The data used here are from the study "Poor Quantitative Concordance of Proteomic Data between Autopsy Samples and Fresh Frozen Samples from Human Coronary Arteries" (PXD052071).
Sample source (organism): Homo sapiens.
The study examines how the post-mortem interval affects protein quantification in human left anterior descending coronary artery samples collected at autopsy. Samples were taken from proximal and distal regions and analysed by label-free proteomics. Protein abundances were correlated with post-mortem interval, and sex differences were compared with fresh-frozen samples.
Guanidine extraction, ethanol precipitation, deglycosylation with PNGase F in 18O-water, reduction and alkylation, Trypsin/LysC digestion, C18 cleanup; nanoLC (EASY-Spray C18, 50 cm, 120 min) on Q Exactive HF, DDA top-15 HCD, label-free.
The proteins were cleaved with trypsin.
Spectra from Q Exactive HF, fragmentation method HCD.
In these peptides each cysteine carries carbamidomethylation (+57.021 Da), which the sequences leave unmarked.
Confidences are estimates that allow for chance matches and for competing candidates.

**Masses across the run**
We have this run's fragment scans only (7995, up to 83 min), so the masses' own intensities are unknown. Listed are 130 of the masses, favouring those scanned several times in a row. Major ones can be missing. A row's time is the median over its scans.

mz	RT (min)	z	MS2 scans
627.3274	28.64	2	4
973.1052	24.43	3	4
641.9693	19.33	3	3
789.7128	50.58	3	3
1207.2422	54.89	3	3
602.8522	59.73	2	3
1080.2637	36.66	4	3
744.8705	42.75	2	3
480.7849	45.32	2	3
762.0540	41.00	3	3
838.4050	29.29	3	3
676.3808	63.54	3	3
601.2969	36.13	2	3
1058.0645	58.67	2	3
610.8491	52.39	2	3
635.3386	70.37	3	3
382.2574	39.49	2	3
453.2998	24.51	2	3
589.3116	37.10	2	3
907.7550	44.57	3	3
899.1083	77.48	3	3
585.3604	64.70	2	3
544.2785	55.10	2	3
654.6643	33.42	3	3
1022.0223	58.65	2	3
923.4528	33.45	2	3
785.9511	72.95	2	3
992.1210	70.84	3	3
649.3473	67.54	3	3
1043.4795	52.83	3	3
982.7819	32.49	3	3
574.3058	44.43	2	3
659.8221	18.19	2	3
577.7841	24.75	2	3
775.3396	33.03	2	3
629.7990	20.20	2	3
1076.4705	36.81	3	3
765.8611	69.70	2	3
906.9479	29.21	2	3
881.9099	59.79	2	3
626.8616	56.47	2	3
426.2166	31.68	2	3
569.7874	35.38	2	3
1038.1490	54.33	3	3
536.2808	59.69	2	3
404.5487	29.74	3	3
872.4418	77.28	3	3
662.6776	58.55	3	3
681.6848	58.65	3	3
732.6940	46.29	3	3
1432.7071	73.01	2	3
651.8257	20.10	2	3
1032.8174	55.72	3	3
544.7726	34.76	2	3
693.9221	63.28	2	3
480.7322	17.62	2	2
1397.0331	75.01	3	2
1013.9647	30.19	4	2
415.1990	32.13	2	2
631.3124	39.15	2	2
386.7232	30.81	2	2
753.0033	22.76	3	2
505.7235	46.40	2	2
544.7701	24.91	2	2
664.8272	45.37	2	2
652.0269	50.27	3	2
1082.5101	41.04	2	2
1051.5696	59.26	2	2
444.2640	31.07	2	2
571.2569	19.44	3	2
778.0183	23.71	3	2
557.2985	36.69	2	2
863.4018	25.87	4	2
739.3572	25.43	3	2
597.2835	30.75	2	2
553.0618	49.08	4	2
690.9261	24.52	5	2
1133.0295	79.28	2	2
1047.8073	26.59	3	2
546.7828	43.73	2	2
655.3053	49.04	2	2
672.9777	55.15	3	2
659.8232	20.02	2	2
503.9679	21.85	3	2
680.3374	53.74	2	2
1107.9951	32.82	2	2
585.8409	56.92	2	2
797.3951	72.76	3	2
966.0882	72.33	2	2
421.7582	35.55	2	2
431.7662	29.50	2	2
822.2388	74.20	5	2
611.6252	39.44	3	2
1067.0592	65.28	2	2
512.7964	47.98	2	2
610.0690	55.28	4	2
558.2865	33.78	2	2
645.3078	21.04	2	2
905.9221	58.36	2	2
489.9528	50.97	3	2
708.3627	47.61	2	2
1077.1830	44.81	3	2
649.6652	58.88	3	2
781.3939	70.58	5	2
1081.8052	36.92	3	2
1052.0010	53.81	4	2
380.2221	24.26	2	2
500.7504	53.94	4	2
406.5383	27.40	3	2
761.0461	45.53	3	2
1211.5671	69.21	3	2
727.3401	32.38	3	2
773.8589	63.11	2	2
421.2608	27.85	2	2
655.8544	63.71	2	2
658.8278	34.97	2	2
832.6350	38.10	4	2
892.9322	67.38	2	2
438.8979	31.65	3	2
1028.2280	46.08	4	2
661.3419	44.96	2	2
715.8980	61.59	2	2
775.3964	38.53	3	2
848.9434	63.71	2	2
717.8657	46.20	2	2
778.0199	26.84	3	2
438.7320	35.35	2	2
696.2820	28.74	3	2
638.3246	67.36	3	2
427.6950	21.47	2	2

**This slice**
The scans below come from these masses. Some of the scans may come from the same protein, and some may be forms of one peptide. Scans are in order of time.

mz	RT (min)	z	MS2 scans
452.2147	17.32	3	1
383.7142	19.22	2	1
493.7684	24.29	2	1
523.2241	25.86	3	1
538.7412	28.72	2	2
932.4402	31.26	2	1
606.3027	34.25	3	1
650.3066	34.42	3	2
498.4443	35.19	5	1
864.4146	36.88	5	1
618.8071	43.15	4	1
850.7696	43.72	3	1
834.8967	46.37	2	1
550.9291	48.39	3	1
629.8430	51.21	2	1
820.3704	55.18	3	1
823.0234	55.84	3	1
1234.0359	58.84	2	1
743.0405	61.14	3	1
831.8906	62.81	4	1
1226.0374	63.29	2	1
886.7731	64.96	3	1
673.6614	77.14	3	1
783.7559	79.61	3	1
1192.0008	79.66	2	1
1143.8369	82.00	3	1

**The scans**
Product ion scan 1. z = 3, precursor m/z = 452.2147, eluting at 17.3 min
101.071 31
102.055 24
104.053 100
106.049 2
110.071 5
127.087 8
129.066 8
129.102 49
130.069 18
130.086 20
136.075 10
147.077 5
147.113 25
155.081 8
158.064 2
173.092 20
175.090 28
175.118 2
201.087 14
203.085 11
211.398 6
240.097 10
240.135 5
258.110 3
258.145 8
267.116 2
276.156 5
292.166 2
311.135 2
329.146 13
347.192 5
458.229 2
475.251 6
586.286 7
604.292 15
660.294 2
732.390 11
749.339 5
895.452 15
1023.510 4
Candidates, best first:
* MAEQYKEQAEK - near certain, 99%
Protein: Myosin-11 (MYH11, P35749)
Annotation:
ion	m/z
imm(M)	104.053
y1-18	129.102
imm(Q)	101.071
a2	175.090
y1	147.113
imm(E)	102.055
internal AE-28	173.092
y1-17	130.086
y2-17(2+)	130.069
y5	604.292
y7	895.452
internal AE	201.087
internal AEQ	329.146
y6	732.390
b2	203.085
imm(Y)	136.075
internal EQ-18	240.097
y2-18	258.145
y5-18	586.286
y4	475.251
y2	276.156
y3	347.192
y8	1023.510
internal EQ	258.110
y4-17	458.229
internal YK	292.166
internal AEQ-18	311.135

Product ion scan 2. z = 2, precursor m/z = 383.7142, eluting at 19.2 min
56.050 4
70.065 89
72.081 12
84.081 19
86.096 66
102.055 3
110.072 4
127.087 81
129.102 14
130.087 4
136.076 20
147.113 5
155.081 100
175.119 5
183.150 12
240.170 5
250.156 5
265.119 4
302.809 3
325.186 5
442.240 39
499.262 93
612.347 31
Candidates, best first:
* GPIGPP[Oxidation]GR - likely, 70%
* none of these - long shot, 30%
Protein: Collagen alpha-2(V) chain (COL5A2, P05997) (or a close relative), if the peptide is right
Annotation:
ion	m/z
b2	155.081
y5	499.262
imm(P)	70.065
a2	127.087
imm(L/I)	86.096
y4	442.240
y6	612.347
b3-18	250.156
b4	325.186
y1	175.119
a3	240.170

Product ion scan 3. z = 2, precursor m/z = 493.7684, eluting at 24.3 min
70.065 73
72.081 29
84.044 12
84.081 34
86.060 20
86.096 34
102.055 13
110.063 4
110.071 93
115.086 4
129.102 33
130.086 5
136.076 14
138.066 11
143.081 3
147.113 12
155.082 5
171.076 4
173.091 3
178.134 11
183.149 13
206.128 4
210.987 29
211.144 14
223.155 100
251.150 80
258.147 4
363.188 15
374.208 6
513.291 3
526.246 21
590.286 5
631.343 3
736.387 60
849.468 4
Candidates, best first:
* HLPIYSEK - near certain, 99%
Protein: Myosin-11 (MYH11, P35749)
Annotation:
ion	m/z
a2	223.155
imm(H)	110.071
b2	251.150
imm(P)	70.065
y6	736.387
imm(K-17)	84.081
imm(L/I)	86.096
y1-18	129.102
y4	526.246
y3	363.188
imm(Y)	136.076
internal LP	211.144
imm(E)	102.055
internal LP-28	183.149
imm(E-18)	84.044
y1	147.113
internal PIY	374.208
y1-17	130.086
y7	849.468
y2-18	258.147

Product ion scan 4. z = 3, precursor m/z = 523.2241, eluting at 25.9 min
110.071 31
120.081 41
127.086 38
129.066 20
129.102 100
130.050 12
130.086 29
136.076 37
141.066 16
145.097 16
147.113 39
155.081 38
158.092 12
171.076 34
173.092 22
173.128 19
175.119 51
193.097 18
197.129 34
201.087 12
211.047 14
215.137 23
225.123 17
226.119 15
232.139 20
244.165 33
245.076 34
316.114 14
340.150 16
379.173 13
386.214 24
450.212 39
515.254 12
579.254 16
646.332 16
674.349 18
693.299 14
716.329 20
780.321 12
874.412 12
Candidates, best first:
* ELDEATESNEAM[Oxidation]GR - near certain, 99%
Protein: Myosin-11 (MYH11, P35749)
Annotation:
ion	m/z
y1	175.119
y4	450.212
y4-64	386.214
a2	215.137
y7-64	716.329
y2	232.139
b2-18	225.123
b3-18	340.150
y5	579.254
internal DEA	316.114
y6	693.299
y3	379.173
y5-64	515.254
y1-17	158.092
y7	780.321

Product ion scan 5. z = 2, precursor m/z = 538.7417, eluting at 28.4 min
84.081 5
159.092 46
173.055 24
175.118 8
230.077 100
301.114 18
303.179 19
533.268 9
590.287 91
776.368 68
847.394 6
Candidates, best first:
* DGGAWGTEQR - near certain, 99%
Protein: Galectin-1 (LGALS1, P09382)
Annotation:
ion	m/z
b3	230.077
y5	590.287
y6	776.368
imm(W)	159.092
b2	173.055
y2	303.179
b4	301.114
y4	533.268
y1	175.118
y7	847.394

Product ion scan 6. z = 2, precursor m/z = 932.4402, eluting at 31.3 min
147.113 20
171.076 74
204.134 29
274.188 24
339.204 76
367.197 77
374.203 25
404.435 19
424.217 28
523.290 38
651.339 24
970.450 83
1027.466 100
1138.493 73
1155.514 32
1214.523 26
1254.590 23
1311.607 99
Candidates, best first: no reliable match

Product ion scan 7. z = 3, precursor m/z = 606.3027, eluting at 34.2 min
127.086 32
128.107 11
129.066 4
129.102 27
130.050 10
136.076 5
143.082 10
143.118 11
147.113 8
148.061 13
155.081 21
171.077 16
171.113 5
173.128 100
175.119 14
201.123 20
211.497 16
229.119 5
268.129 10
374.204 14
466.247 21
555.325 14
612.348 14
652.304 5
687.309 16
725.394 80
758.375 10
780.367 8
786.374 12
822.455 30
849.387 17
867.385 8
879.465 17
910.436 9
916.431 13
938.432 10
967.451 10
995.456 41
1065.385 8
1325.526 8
Candidates, best first:
* EFVYQEAAGPHQTLAR - very likely, 90%
Protein: Zinc finger and SCAN domain-containing protein 18 (ZSCAN18, Q8TBC5)
Annotation:
ion	m/z
y6	725.394
b9	995.456
y7	822.455
b7-18	849.387
y8	879.465
y1	175.119
b14(2+)	786.374
a9	967.451
b8	938.432
b7	867.385
imm(Y)	136.076

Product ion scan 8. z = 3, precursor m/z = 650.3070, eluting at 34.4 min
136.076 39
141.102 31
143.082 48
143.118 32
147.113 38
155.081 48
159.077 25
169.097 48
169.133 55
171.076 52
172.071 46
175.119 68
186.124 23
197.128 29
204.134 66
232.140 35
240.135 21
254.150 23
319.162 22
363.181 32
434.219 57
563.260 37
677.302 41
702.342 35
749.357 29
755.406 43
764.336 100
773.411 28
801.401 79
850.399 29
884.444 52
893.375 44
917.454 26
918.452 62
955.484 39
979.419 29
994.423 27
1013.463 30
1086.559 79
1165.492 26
Candidates, best first:
* LQRELDEATESNEAMGR - near certain, 99%
Protein: Myosin-11 (MYH11, P35749)
Annotation:
ion	m/z
y7	764.336
y1	175.119
y4	434.219
b7	884.444
y8	893.375
b6	755.406
y6	677.302
b8	955.484
y5	563.260
y2	232.140
y3	363.181
y9	994.423

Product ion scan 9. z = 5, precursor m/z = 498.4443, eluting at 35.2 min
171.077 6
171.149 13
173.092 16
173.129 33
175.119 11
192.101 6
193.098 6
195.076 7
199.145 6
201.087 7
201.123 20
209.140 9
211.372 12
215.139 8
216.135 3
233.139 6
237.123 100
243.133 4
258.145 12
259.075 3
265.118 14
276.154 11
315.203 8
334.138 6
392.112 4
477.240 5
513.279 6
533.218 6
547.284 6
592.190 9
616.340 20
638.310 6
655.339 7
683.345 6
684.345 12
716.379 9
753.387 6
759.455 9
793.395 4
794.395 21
Candidates, best first:
* AEM[Oxidation]EDLVSSKDDVGKNVHELEK - toss-up, 60%
* none of these - toss-up, 40%
Protein: Myosin-11 (MYH11, P35749), if the peptide is right
Annotation:
ion	m/z
a2	173.092
y2-18	258.145
y2	276.154
b5	592.190
y5	655.339
b2	201.087
y5-17	638.310
y12-17(2+)	683.345

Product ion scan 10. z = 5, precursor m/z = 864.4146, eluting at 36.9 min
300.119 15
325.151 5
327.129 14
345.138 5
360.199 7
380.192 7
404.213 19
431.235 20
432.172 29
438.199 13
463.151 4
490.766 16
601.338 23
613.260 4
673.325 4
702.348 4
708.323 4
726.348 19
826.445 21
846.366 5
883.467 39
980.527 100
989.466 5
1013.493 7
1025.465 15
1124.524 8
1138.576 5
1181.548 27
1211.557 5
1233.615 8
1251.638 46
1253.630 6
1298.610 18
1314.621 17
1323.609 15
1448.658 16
Candidates, best first: no peptide assigned

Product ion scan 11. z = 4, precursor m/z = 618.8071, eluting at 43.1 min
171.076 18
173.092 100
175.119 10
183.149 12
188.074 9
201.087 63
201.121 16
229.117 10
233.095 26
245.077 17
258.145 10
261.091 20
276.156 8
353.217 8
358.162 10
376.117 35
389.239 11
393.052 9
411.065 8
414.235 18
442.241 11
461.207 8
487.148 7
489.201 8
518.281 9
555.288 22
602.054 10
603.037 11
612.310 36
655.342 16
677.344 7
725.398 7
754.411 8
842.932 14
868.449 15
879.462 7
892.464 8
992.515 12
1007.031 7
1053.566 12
Candidates, best first:
* AEMEDLVSSKDDVGKNVHELEK - very likely, 90%
Protein: Myosin-11 (MYH11, P35749)
Annotation:
ion	m/z
a2	173.092
b2	201.087
internal MED	376.117
internal EM-28	233.095
internal EM	261.091
internal ED	245.077
y5	655.342
y7	868.449
y15(2+)	842.932
y9	1053.566
y3	389.239
internal DL	229.117
y2-18	258.145
internal EDL	358.162
y4	518.281
y6	754.411
internal MEDL	489.201
y16(2+)	892.464
y2	276.156

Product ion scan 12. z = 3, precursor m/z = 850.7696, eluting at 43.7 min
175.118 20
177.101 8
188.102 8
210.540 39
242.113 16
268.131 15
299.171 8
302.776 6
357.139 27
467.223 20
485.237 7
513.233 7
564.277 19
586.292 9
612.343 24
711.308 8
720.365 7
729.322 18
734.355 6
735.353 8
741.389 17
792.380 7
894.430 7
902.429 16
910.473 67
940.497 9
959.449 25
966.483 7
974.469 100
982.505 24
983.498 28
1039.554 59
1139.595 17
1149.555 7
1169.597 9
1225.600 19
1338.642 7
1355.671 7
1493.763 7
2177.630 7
Candidates, best first:
* VGPP[Oxidation]GPAGAP[Oxidation]GPAGPLGEP[Oxidation]GKEGPP[Oxidation]GLR - long shot, 30%
* none of these - likely, 70%
Protein: Collagen alpha-2(V) chain (COL5A2, P05997), if the peptide is right
Annotation:
ion	m/z
y10	1039.554
internal GEP[Oxidation]G	357.139
y6	612.343
internal P[Oxidation]GPAGA	467.223
y1	175.118
y12	1225.600
y7	741.389
internal GAP[Oxidation]	242.113
internal GPP[Oxidation]	268.131
internal P[Oxidation]GK	299.171
b9	720.365
internal P[Oxidation]GKEG	485.237

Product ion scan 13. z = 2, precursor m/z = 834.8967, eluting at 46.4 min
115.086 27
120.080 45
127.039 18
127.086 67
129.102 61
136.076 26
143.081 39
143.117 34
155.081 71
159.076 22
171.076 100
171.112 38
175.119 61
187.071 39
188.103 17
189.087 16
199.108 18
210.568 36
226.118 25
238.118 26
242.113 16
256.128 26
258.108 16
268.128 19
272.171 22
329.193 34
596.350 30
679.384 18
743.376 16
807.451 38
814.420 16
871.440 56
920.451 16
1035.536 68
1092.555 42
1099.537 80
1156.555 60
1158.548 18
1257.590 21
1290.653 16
Candidates, best first:
* GEAGPTGPMGAM[Oxidation]GPLGPR - near certain, 99%
Protein: Collagen alpha-2(V) chain (COL5A2, P05997)
Annotation:
ion	m/z
y11	1099.537
y11-64	1035.536
y1	175.119
y12	1156.555
y9	871.440
y12-64	1092.555
b2	187.071
y3	329.193
y6	596.350
internal GPT-18	238.118
internal GPT	256.128
internal AGP	226.118
y2	272.171
a2	159.076
y13	1257.590
y7-64	679.384
y7	743.376
b3	258.108
y8	814.420
y14-64	1290.653

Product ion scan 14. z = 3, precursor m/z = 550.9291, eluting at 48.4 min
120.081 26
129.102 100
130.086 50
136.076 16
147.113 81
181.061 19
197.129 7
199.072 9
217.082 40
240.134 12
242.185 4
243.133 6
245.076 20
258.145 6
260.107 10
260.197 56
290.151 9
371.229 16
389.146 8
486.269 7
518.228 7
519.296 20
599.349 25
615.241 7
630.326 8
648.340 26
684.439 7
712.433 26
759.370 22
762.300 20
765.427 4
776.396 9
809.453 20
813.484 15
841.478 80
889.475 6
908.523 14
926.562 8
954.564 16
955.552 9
Candidates, best first:
* DEEKMELQEMQLK - toss-up, 50%
* DEEKMEIQEMQLK - toss-up, 50%
These differ only by I and L, which have the same mass.
Protein: Tropomyosin beta chain (TPM2, P07951) (or a close relative)
Annotation for the first candidate:
ion	m/z
y1-18	129.102
y1	147.113
y2	260.197
y1-17	130.086
a2	217.082
y5	648.340
y6-17	759.370
y4	519.296
b6	762.300
b2	245.076
y3-17	371.229
internal EK-18	240.134
internal MQ	260.107
y6	776.396
y5-18	630.326
internal QEM	389.146
b5-18	615.241
internal EEKM	518.228
y7	889.475
internal EL	243.133
internal EK	258.145
y2-18	242.185

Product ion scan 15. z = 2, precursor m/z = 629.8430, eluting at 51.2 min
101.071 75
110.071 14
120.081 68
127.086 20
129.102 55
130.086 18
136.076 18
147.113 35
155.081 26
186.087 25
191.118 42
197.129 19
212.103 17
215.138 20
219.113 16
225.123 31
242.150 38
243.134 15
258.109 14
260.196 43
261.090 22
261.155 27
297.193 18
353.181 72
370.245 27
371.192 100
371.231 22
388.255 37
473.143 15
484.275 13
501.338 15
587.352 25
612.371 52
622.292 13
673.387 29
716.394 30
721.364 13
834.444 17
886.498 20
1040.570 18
Candidates, best first:
* AFGPGLEGGLVNK - near certain, 99%
Protein: Filamin-C (FLNC, Q14315)
Annotation:
ion	m/z
imm(F)	120.081
y1-18	129.102
a2	191.118
y1	147.113
y7	716.394
y2	261.155
y6	587.352
y9	886.498
y1-17	130.086
y11	1040.570
internal GPG	212.103
b2	219.113

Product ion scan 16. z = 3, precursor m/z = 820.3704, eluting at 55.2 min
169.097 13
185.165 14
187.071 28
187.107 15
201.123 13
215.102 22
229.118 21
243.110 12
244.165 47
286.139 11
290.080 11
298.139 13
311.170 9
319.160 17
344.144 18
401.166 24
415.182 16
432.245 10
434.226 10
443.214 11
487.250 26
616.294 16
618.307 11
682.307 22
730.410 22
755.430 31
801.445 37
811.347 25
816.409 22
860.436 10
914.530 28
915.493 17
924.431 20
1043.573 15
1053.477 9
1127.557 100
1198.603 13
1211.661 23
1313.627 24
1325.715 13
Candidates, best first:
* VIQNEFTVGEECELETM[Oxidation]TGEK - very likely, 90%
Protein: Fatty acid-binding protein, liver (FABP1, P07148) (or a close relative)
Annotation:
ion	m/z
y7	811.347
y6	682.307
y8	924.431
a2	185.165
y6-64	618.307
y8-64	860.436
y4	434.226
y9	1053.477

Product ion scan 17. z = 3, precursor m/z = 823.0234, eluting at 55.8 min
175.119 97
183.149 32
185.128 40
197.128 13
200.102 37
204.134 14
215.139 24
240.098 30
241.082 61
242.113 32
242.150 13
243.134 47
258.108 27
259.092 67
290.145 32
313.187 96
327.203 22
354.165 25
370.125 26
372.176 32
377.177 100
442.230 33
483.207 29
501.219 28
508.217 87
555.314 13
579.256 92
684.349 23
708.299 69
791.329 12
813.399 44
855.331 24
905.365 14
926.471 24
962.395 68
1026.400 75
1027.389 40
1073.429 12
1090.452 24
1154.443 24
Candidates, best first:
* IAQLEEELEEEQGNM[Oxidation]EAMSDR - near certain, 99%
Protein: Myosin-11 (MYH11, P35749)
Annotation:
ion	m/z
y3	377.177
y1	175.119
b3	313.187
y5	579.256
y4	508.217
y9	1026.400
y6	708.299
y9-64	962.395
internal EE	259.092
internal EE-18	241.082
internal LE	243.134
b7	813.399
b2	185.128
internal AQ	200.102
internal AQLE	442.230
y2	290.145
internal LEE	372.176
internal EQ-18	240.098
internal LEEE	501.219
internal EQ	258.108
internal LEE-18	354.165
b8	926.471
internal LE-28	215.139
y7	855.331
y10-64	1090.452
y10	1154.443
b6	684.349
internal QL	242.150
b5	555.314
y7-64	791.329

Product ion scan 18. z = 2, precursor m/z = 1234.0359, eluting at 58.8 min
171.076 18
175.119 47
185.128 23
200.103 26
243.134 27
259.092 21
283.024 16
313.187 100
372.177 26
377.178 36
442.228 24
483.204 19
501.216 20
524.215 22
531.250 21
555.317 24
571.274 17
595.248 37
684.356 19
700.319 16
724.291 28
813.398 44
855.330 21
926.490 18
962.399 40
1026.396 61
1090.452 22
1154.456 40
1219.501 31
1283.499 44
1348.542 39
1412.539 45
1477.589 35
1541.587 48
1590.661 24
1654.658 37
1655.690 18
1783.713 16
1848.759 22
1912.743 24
The same neutral mass as scan 17, in a different charge state, but 3 min later. A modification may sit on another residue here, which would move the fragments between the two sites. The peaks in common include scan 17's b6, b7, b8, y1, y3, y7, y9 and y10.
Candidates, best first:
* IAQLEEELEEEQGNMEAM[Oxidation]SDR - near certain, 98%
Protein: Myosin-11 (MYH11, P35749)
Annotation:
ion	m/z
b3	313.187
y9	1026.396
y13	1541.587
y1	175.119
y12	1412.539
b7	813.398
y11	1283.499
y10	1154.456
y9-64	962.399
y12-64	1348.542
y5	595.248
y14	1654.658
y3	377.178
y13-64	1477.589
y11-64	1219.501
y6	724.291
internal LE	243.134
internal AQ	200.103
internal LEE	372.177
y14-64	1590.661
internal AQLE	442.228
b5	555.317
y16	1912.743
b2	185.128
y16-64	1848.759
y10-64	1090.452
y4	524.215
y7	855.330
y5-64	531.250
internal EE	259.092
internal LEEE	501.216
b6	684.356
b8	926.490
y15	1783.713

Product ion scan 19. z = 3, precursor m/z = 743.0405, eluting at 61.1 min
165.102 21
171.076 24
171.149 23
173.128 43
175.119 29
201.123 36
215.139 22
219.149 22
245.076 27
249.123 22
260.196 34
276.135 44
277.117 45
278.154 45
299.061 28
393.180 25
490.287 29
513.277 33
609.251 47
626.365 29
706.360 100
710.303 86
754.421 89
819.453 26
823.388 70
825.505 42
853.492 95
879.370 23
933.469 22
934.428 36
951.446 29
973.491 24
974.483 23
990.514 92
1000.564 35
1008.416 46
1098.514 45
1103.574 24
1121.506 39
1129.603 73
Candidates, best first:
* IRENIQVFEFQLTSEDMK - near certain, 99%
Protein: Aldo-keto reductase family 1 member C4 (AKR1C4, P17516)
Annotation:
ion	m/z
b7	853.492
b6	754.421
y6	710.303
b9	1129.603
y7	823.388
y5	609.251
internal FE	277.117
y9	1098.514
y2	278.154
internal FQ	276.135
y8-17	934.428
b8	1000.564
b4	513.277
b5	626.365
y8	951.446
internal ED	245.076
y3	393.180
internal LT	215.139
internal FE-28	249.123

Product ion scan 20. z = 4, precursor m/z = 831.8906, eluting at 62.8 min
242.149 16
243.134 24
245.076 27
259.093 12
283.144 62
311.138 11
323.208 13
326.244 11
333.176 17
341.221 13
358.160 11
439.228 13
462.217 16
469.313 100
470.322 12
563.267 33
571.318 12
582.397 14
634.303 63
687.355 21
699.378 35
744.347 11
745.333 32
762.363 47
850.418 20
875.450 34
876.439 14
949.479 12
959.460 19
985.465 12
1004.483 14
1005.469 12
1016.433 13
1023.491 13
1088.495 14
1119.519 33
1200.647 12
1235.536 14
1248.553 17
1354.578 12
Candidates, best first:
* RALETQMEEM[Oxidation]KTQLEELEDELQATEDAK - near certain, 98%
Protein: Myosin-11 (MYH11, P35749)
Annotation:
ion	m/z
y6	634.303
y7	762.363
b6	699.378
y8	875.450
y10	1119.519
y5	563.267
y7-17	745.333
internal ED	245.076
internal LE	243.134
b8	959.460
y11	1248.553
y3	333.176
internal QL	242.149
y4	462.217
b9	1088.495
y9	1004.483
b10	1235.536
internal EE	259.093
b5	571.318
internal LED	358.160
y7-18	744.347

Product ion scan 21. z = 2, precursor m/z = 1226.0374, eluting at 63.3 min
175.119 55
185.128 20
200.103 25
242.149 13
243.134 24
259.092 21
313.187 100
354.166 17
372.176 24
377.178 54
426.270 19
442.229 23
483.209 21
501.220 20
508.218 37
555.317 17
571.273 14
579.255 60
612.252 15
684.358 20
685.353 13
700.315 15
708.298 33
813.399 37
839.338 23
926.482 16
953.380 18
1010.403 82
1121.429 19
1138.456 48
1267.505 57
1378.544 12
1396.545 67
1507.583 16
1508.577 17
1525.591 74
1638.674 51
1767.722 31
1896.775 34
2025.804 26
Relative to scan 17, this peptide measures about 15.99 Da lighter. Recurring here: that scan's b6, b7, b8, y1, y3, y4, y5 and y6. Shifted by that mass: scan 17's y7 to 839.338, y9 to 1010.403, y10 to 1138.456.
Candidates, best first:
* IAQLEEELEEEQGNMEAMSDR - near certain, 99%
Protein: Myosin-11 (MYH11, P35749)
Annotation:
ion	m/z
b3	313.187
y9	1010.403
y13	1525.591
y12	1396.545
y5	579.255
y11	1267.505
y1	175.119
y3	377.178
y14	1638.674
y10	1138.456
b7	813.399
y4	508.218
y6	708.298
y15	1767.722
y17	2025.804
internal AQ	200.103
internal LE	243.134
internal LEE	372.176
internal AQLE	442.229
y7	839.338
internal EE	259.092
internal LEEE	501.220
b6	684.358
b2	185.128
y10-17	1121.429
b4	426.270
y8	953.380
y13-18 iso1	1508.577
internal LEE-18	354.166
b5	555.317
b8	926.482
y13-18	1507.583
internal QL	242.149
y12-18	1378.544

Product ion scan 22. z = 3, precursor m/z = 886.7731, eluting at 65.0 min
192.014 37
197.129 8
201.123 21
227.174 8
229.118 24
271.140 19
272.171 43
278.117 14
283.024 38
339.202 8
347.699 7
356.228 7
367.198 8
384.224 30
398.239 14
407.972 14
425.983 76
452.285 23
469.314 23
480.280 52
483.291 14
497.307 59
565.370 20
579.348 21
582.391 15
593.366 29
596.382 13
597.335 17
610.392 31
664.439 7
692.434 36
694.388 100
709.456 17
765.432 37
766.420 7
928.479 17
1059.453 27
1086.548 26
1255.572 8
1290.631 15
Candidates, best first:
* VELNDGHFM[Oxidation]PVLGFGTYAPPEVPR - very likely, 90%
Protein: Aldo-keto reductase family 1 member C4 (AKR1C4, P17516)
Annotation:
ion	m/z
y6	694.388
y2	272.171
y7	765.432
b9	1059.453
y10	1086.548
b2	229.118
a2	201.123
y8	928.479
y5	597.335
y12	1290.631
b11	1255.572
y6(2+)	347.699

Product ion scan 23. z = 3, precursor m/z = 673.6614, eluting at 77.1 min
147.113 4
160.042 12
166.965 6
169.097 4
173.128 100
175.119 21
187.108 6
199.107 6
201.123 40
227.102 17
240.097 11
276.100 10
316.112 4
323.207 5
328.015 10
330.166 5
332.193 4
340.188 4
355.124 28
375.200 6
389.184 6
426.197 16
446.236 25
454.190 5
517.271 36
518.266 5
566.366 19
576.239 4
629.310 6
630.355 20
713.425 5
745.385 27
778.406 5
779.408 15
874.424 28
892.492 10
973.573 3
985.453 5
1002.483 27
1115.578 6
Candidates, best first:
* SLEADLM[Oxidation]QLQEDLAAAER - near certain, 99%
Protein: Myosin-11 (MYH11, P35749)
Annotation:
ion	m/z
a2	173.128
b2	201.123
y5	517.271
y8	874.424
y9	1002.483
y7	745.385
y4	446.236
y1	175.119
y6	630.355
internal M[Oxidation]Q	276.100
y3	375.200
b6	629.310
internal LM[Oxidation]Q	389.184
y10	1115.578
y9-17	985.453
b3	330.166
internal EAD	316.112

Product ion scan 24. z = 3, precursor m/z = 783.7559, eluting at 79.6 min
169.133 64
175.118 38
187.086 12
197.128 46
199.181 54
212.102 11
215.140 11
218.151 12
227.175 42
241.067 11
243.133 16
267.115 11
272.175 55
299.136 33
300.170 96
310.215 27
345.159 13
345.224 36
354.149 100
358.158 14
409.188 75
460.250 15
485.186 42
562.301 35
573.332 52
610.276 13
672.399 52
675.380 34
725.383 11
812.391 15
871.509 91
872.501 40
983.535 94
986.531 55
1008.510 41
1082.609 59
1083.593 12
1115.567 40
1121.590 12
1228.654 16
Candidates, best first:
* LWVDPNSPVLLEDPVLCALAK - near certain, 99%
Protein: Aldo-keto reductase family 1 member C4 (AKR1C4, P17516)
Annotation:
ion	m/z
b2	300.170
y8	871.509
a2	272.175
y9	986.531
b9	1008.510
y10	1115.567
y5	562.301
y6	675.380
internal PNS	299.136
y11	1228.654
b7	812.391
internal LED	358.158
internal LCA	345.159
y2	218.151
b10	1121.590

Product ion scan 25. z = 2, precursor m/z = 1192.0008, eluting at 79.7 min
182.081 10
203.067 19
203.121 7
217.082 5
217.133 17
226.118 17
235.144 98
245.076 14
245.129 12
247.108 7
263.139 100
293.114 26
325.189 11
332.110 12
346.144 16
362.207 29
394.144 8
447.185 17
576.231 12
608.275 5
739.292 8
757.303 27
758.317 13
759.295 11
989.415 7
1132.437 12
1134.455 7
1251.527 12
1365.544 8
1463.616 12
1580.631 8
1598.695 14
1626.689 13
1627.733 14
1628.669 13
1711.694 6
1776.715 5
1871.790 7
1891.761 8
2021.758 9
Candidates, best first:
* YVVMDFLMDHPDYPFSDEY - very likely, 90%
Protein: Aldo-keto reductase family 1 member C4 (AKR1C4, P17516)
Annotation:
ion	m/z
b2	263.139
a2	235.144
b3	362.207
y6	757.303
y2-18	293.114
internal SD	203.067
internal PFSD	447.185
internal VMD	346.144
a13	1598.695
internal DE	245.076
y13	1628.669
b13	1626.689
y9	1132.437
b2-18	245.129
internal PFSDE	576.231
internal SDE	332.110
b12	1463.616
y1	182.081
y16	2021.758
y6-18	739.292
internal MDF	394.144
internal DE-28	217.082
b5	608.275

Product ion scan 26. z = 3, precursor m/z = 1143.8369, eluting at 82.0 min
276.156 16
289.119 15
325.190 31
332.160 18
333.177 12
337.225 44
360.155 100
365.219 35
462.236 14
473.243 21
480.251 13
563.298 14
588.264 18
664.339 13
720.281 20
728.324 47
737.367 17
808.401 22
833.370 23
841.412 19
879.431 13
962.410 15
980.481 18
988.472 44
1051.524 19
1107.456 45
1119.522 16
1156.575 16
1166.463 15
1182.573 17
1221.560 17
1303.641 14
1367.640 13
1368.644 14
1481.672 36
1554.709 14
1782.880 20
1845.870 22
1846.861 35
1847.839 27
Candidates, best first:
* NPTDEYLEGM[Oxidation]MSEAPGPINFTMFLTM[Oxidation]FGEK - likely, 80%
* NPTDEYLEGMM[Oxidation]SEAPGPINFTMFLTM[Oxidation]FGEK - long shot, 10%
These differ only in where the modification sits.
Protein: Myosin regulatory light polypeptide 9 (MYL9, P24844)
Annotation for the first candidate:
ion	m/z
y6	728.324
y8	988.472
y12	1481.672
y16 iso1	1846.861
internal PGPI	365.219
b7	833.370
y16	1845.870
b6	720.281
y7	841.412
y2	276.156
y10-64	1156.575
y9	1119.522
b10	1166.463
b8	962.410
y11-64	1303.641
y4-18	462.236
y11 iso1	1368.644
y4	480.251
y11	1367.640
y3	333.177

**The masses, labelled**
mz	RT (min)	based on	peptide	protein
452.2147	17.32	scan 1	MAEQYKEQAEK	MYH11
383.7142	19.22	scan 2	GPIGPP[Oxidation]GR (uncertain)	COL5A2 (or a close relative), if the peptide is right
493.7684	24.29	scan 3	HLPIYSEK	MYH11
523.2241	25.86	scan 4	ELDEATESNEAM[Oxidation]GR	MYH11
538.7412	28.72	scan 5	DGGAWGTEQR	LGALS1
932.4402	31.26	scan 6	unknown	-
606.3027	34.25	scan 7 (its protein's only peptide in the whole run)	EFVYQEAAGPHQTLAR	ZSCAN18 (rests on one peptide)
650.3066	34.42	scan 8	LQRELDEATESNEAMGR	MYH11
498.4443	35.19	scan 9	AEM[Oxidation]EDLVSSKDDVGKNVHELEK (uncertain)	MYH11, if the peptide is right
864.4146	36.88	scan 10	unknown	-
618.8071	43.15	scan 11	AEMEDLVSSKDDVGKNVHELEK	MYH11
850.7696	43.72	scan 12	VGPP[Oxidation]GPAGAP[Oxidation]GPAGPLGEP[Oxidation]GKEGPP[Oxidation]GLR (only a guess)	COL5A2, if the peptide is right
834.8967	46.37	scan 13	GEAGPTGPMGAM[Oxidation]GPLGPR	COL5A2
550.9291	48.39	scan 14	DEEKMELQEMQLK (I or L uncertain)	TPM2 (or a close relative)
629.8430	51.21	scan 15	AFGPGLEGGLVNK	FLNC
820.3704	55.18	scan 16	VIQNEFTVGEECELETM[Oxidation]TGEK	FABP1 (or a close relative)
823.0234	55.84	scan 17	IAQLEEELEEEQGNM[Oxidation]EAMSDR	MYH11
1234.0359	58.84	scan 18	IAQLEEELEEEQGNMEAM[Oxidation]SDR	MYH11
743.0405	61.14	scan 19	IRENIQVFEFQLTSEDMK	AKR1C4
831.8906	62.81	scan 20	RALETQMEEM[Oxidation]KTQLEELEDELQATEDAK	MYH11
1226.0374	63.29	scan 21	IAQLEEELEEEQGNMEAMSDR	MYH11
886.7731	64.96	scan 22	VELNDGHFM[Oxidation]PVLGFGTYAPPEVPR	AKR1C4
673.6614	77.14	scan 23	SLEADLM[Oxidation]QLQEDLAAAER	MYH11
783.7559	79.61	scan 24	LWVDPNSPVLLEDPVLCALAK	AKR1C4
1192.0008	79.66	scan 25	YVVMDFLMDHPDYPFSDEY	AKR1C4
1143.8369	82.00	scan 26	NPTDEYLEGM[Oxidation]MSEAPGPINFTMFLTM[Oxidation]FGEK (site uncertain)	MYL9

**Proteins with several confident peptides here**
- Scans 1, 3, 4, 8, 11, 17, 18, 20, 21 and 23: 8 peptides of Myosin-11 (MYH11, P35749). These scans cover residues 130-137, 1511-1532, 1535-1562, 1684-1701, 1738-1758, 1864-1874 and 1903-1919 of its 1972 residues. Scan 9 may belong here too.
- Scans 19, 22, 24 and 25: 4 peptides of Aldo-keto reductase family 1 member C4 (AKR1C4, P17516). These scans cover residues 8-31, 226-246, 277-294 and 305-323 of its 323 residues.